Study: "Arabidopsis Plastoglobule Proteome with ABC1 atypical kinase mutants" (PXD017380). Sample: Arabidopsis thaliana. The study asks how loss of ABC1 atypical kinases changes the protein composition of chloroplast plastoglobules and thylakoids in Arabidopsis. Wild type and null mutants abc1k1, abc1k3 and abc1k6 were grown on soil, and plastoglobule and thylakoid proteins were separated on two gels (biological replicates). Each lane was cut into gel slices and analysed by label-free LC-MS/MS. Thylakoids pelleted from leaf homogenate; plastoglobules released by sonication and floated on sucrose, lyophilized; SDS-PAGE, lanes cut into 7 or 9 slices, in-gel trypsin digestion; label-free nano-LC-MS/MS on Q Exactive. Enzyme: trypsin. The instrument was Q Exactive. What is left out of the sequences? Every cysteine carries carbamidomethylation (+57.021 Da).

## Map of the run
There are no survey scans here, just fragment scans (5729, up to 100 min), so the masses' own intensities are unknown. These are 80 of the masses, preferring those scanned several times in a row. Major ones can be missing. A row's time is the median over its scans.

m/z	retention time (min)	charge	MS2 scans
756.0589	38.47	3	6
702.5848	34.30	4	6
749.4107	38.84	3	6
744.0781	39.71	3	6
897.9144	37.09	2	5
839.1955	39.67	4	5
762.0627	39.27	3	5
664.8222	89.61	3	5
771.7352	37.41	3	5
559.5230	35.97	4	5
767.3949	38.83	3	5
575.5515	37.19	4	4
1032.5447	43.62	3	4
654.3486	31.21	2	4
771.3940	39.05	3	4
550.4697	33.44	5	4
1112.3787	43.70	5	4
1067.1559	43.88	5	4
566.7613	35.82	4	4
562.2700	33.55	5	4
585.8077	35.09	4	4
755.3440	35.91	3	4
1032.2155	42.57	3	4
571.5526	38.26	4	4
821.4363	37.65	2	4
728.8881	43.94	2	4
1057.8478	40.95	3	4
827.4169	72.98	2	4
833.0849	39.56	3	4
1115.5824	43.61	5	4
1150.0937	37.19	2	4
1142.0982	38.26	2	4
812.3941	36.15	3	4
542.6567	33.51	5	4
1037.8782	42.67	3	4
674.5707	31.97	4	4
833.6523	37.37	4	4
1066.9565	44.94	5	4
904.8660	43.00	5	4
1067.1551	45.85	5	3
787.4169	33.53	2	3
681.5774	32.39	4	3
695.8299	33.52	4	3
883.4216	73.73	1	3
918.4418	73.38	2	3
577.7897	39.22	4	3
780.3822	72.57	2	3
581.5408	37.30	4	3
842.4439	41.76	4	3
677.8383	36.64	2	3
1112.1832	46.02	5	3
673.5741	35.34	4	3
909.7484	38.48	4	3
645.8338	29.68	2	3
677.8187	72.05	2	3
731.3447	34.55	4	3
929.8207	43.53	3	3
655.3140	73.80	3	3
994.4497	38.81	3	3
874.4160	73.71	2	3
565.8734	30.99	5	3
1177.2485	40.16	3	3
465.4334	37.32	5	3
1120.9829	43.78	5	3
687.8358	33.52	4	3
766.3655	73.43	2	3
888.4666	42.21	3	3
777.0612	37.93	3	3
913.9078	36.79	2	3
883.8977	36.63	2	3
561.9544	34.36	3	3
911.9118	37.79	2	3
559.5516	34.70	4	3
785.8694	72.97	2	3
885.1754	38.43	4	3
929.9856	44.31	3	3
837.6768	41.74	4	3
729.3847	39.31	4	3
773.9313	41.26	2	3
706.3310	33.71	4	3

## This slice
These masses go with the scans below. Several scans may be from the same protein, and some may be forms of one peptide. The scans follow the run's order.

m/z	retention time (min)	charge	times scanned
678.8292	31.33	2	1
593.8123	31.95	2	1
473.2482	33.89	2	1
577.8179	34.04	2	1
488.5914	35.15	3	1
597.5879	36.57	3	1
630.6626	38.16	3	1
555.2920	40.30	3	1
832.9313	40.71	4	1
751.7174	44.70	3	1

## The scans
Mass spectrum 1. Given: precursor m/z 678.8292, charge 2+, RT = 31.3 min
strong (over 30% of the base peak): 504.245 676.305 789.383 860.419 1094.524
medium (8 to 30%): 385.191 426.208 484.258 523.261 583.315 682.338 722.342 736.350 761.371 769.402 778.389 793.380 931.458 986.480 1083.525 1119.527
Top hit: YVYAAIGDPM[Dioxidation]PK
Estimated probability: 85%
Also possible: -
Peak identities:
504.245 → y4
676.305 → y6
789.383 → y7
860.419 → y8
931.458 → y9
1094.524 → y10
426.208 → b3

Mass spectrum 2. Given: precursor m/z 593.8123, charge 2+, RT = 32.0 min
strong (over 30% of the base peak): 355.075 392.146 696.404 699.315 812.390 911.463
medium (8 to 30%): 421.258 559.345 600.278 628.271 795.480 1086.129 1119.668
Top hit: M[Dioxidation]DLVHALVEK
Estimated probability: 80%
Also possible: -
Peak identities:
559.345 → y5
696.404 → y6
795.480 → y7
392.146 → b3
628.271 → b5
699.315 → b6
812.390 → b7
911.463 → b8
600.278 → a5
421.258 → internal LVHA

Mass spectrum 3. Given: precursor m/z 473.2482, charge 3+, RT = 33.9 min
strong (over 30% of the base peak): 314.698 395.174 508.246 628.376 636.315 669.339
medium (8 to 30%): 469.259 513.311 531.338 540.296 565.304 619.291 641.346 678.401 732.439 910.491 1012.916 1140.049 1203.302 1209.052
Top hit: HAIFAEIQLGM[Dioxidation]R
Estimated probability: 85%
Also possible: -
Peak identities:
395.174 → y3
636.315 → y5
469.259 → b4
540.296 → b5
669.339 → b6
910.491 → b8
619.291 → y5-NH3
641.346 → a6

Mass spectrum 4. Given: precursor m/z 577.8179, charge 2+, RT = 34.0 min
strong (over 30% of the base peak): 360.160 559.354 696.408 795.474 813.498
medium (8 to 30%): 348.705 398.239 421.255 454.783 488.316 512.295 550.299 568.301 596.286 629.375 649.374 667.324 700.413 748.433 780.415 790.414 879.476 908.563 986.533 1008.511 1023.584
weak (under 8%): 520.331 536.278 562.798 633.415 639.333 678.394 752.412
Top hit: MDLVHALVEK
Estimated probability: 99%
Also possible: -
Peak identities:
488.316 → y4
559.354 → y5
696.408 → y6
348.705 → y6++
795.474 → y7
398.239 → y7++
908.563 → y8
454.783 → y8++
1023.584 → y9
512.295 → y9++
360.160 → b3
596.286 → b5
667.324 → b6
780.415 → b7
879.476 → b8
1008.511 → b9
678.394 → y6-H2O
639.333 → a6
752.412 → a7
421.255 → internal LVHA

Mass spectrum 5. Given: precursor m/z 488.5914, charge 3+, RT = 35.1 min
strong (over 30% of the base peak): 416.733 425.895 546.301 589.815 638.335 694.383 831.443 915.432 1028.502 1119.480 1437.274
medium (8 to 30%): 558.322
Top hit: TSPSFLHDFAITK
Estimated probability: 90%
Also possible: -
Peak identities:
694.383 → y6
831.443 → y7
546.301 → y9++
589.815 → y10++
638.335 → y11++
425.895 → y11+++

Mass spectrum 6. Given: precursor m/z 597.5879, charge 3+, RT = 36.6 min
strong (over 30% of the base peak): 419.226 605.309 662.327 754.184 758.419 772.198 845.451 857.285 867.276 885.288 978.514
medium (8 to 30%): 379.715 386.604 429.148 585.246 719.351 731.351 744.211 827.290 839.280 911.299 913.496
Top hit: none found

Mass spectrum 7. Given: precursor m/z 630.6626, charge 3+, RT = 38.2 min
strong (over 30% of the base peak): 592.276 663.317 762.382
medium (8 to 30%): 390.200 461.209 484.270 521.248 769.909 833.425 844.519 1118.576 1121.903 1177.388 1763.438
Top hit: VVGIDLGTTNSAVAAMEGGK
Estimated probability: 90%
Also possible: -
Peak identities:
390.200 → y4
521.248 → y5
592.276 → y6
663.317 → y7
762.382 → y8
833.425 → y9
484.270 → b5

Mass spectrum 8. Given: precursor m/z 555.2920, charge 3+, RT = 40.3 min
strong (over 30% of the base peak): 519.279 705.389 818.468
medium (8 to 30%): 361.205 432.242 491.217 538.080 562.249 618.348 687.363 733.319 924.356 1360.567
Top hit: FDIDANGILSVSAVDK
Estimated probability: 99%
Also possible: -
Peak identities:
361.205 → y3
432.242 → y4
519.279 → y5
618.348 → y6
705.389 → y7
818.468 → y8
491.217 → b4
562.249 → b5
733.319 → b7
687.363 → y7-H2O

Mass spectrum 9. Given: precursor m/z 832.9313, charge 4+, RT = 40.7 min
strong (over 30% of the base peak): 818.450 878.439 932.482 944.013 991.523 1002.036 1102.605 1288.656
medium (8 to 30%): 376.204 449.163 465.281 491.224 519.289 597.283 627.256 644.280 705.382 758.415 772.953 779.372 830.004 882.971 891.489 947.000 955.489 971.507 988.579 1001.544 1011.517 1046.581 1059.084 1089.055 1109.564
Top hit: no reliable match

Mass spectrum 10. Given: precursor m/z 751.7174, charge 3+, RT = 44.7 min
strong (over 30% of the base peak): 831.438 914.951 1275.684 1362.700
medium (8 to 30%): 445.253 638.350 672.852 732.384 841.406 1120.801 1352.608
Top hit: DVPIFSMTSPSFLHDFAITK
Estimated probability: 90%
Also possible: -
Peak identities:
831.438 → y7
1275.684 → y11
638.350 → y11++
1362.700 → y12
732.384 → y13++
841.406 → y15++
914.951 → y16++
672.852 → y12-H2O++

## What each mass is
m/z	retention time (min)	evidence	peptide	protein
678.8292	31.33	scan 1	YVYAAIGDPM[Dioxidation]PK	CCD4
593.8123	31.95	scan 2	M[Dioxidation]DLVHALVEK (uncertain)	CCD4, if the peptide is right
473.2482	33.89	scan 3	HAIFAEIQLGM[Dioxidation]R	CCD4
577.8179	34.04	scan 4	MDLVHALVEK	CCD4
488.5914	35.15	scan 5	TSPSFLHDFAITK	CCD4
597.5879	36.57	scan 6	unknown	-
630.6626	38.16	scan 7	VVGIDLGTTNSAVAAMEGGK	HSP70-6 (or a close relative)
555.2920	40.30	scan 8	FDIDANGILSVSAVDK	HSP70-6
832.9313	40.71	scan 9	unknown	-
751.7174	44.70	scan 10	DVPIFSMTSPSFLHDFAITK	CCD4

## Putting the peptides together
- Scans 1, 3, 4, 5 and 10: 5 peptides of Probable carotenoid cleavage dioxygenase 4, chloroplastic (CCD4, O49675). These scans cover residues 323-342, 344-355, 434-443 and 479-490 of its 595 residues. Scan 2 may belong here too.
- Scans 7 and 8: 2 peptides of Heat shock 70 kDa protein 6, chloroplastic (HSP70-6, Q9STW6). These scans cover residues 80-99 and 547-562 of its 718 residues. 1 of the peptides could also come from a close relative.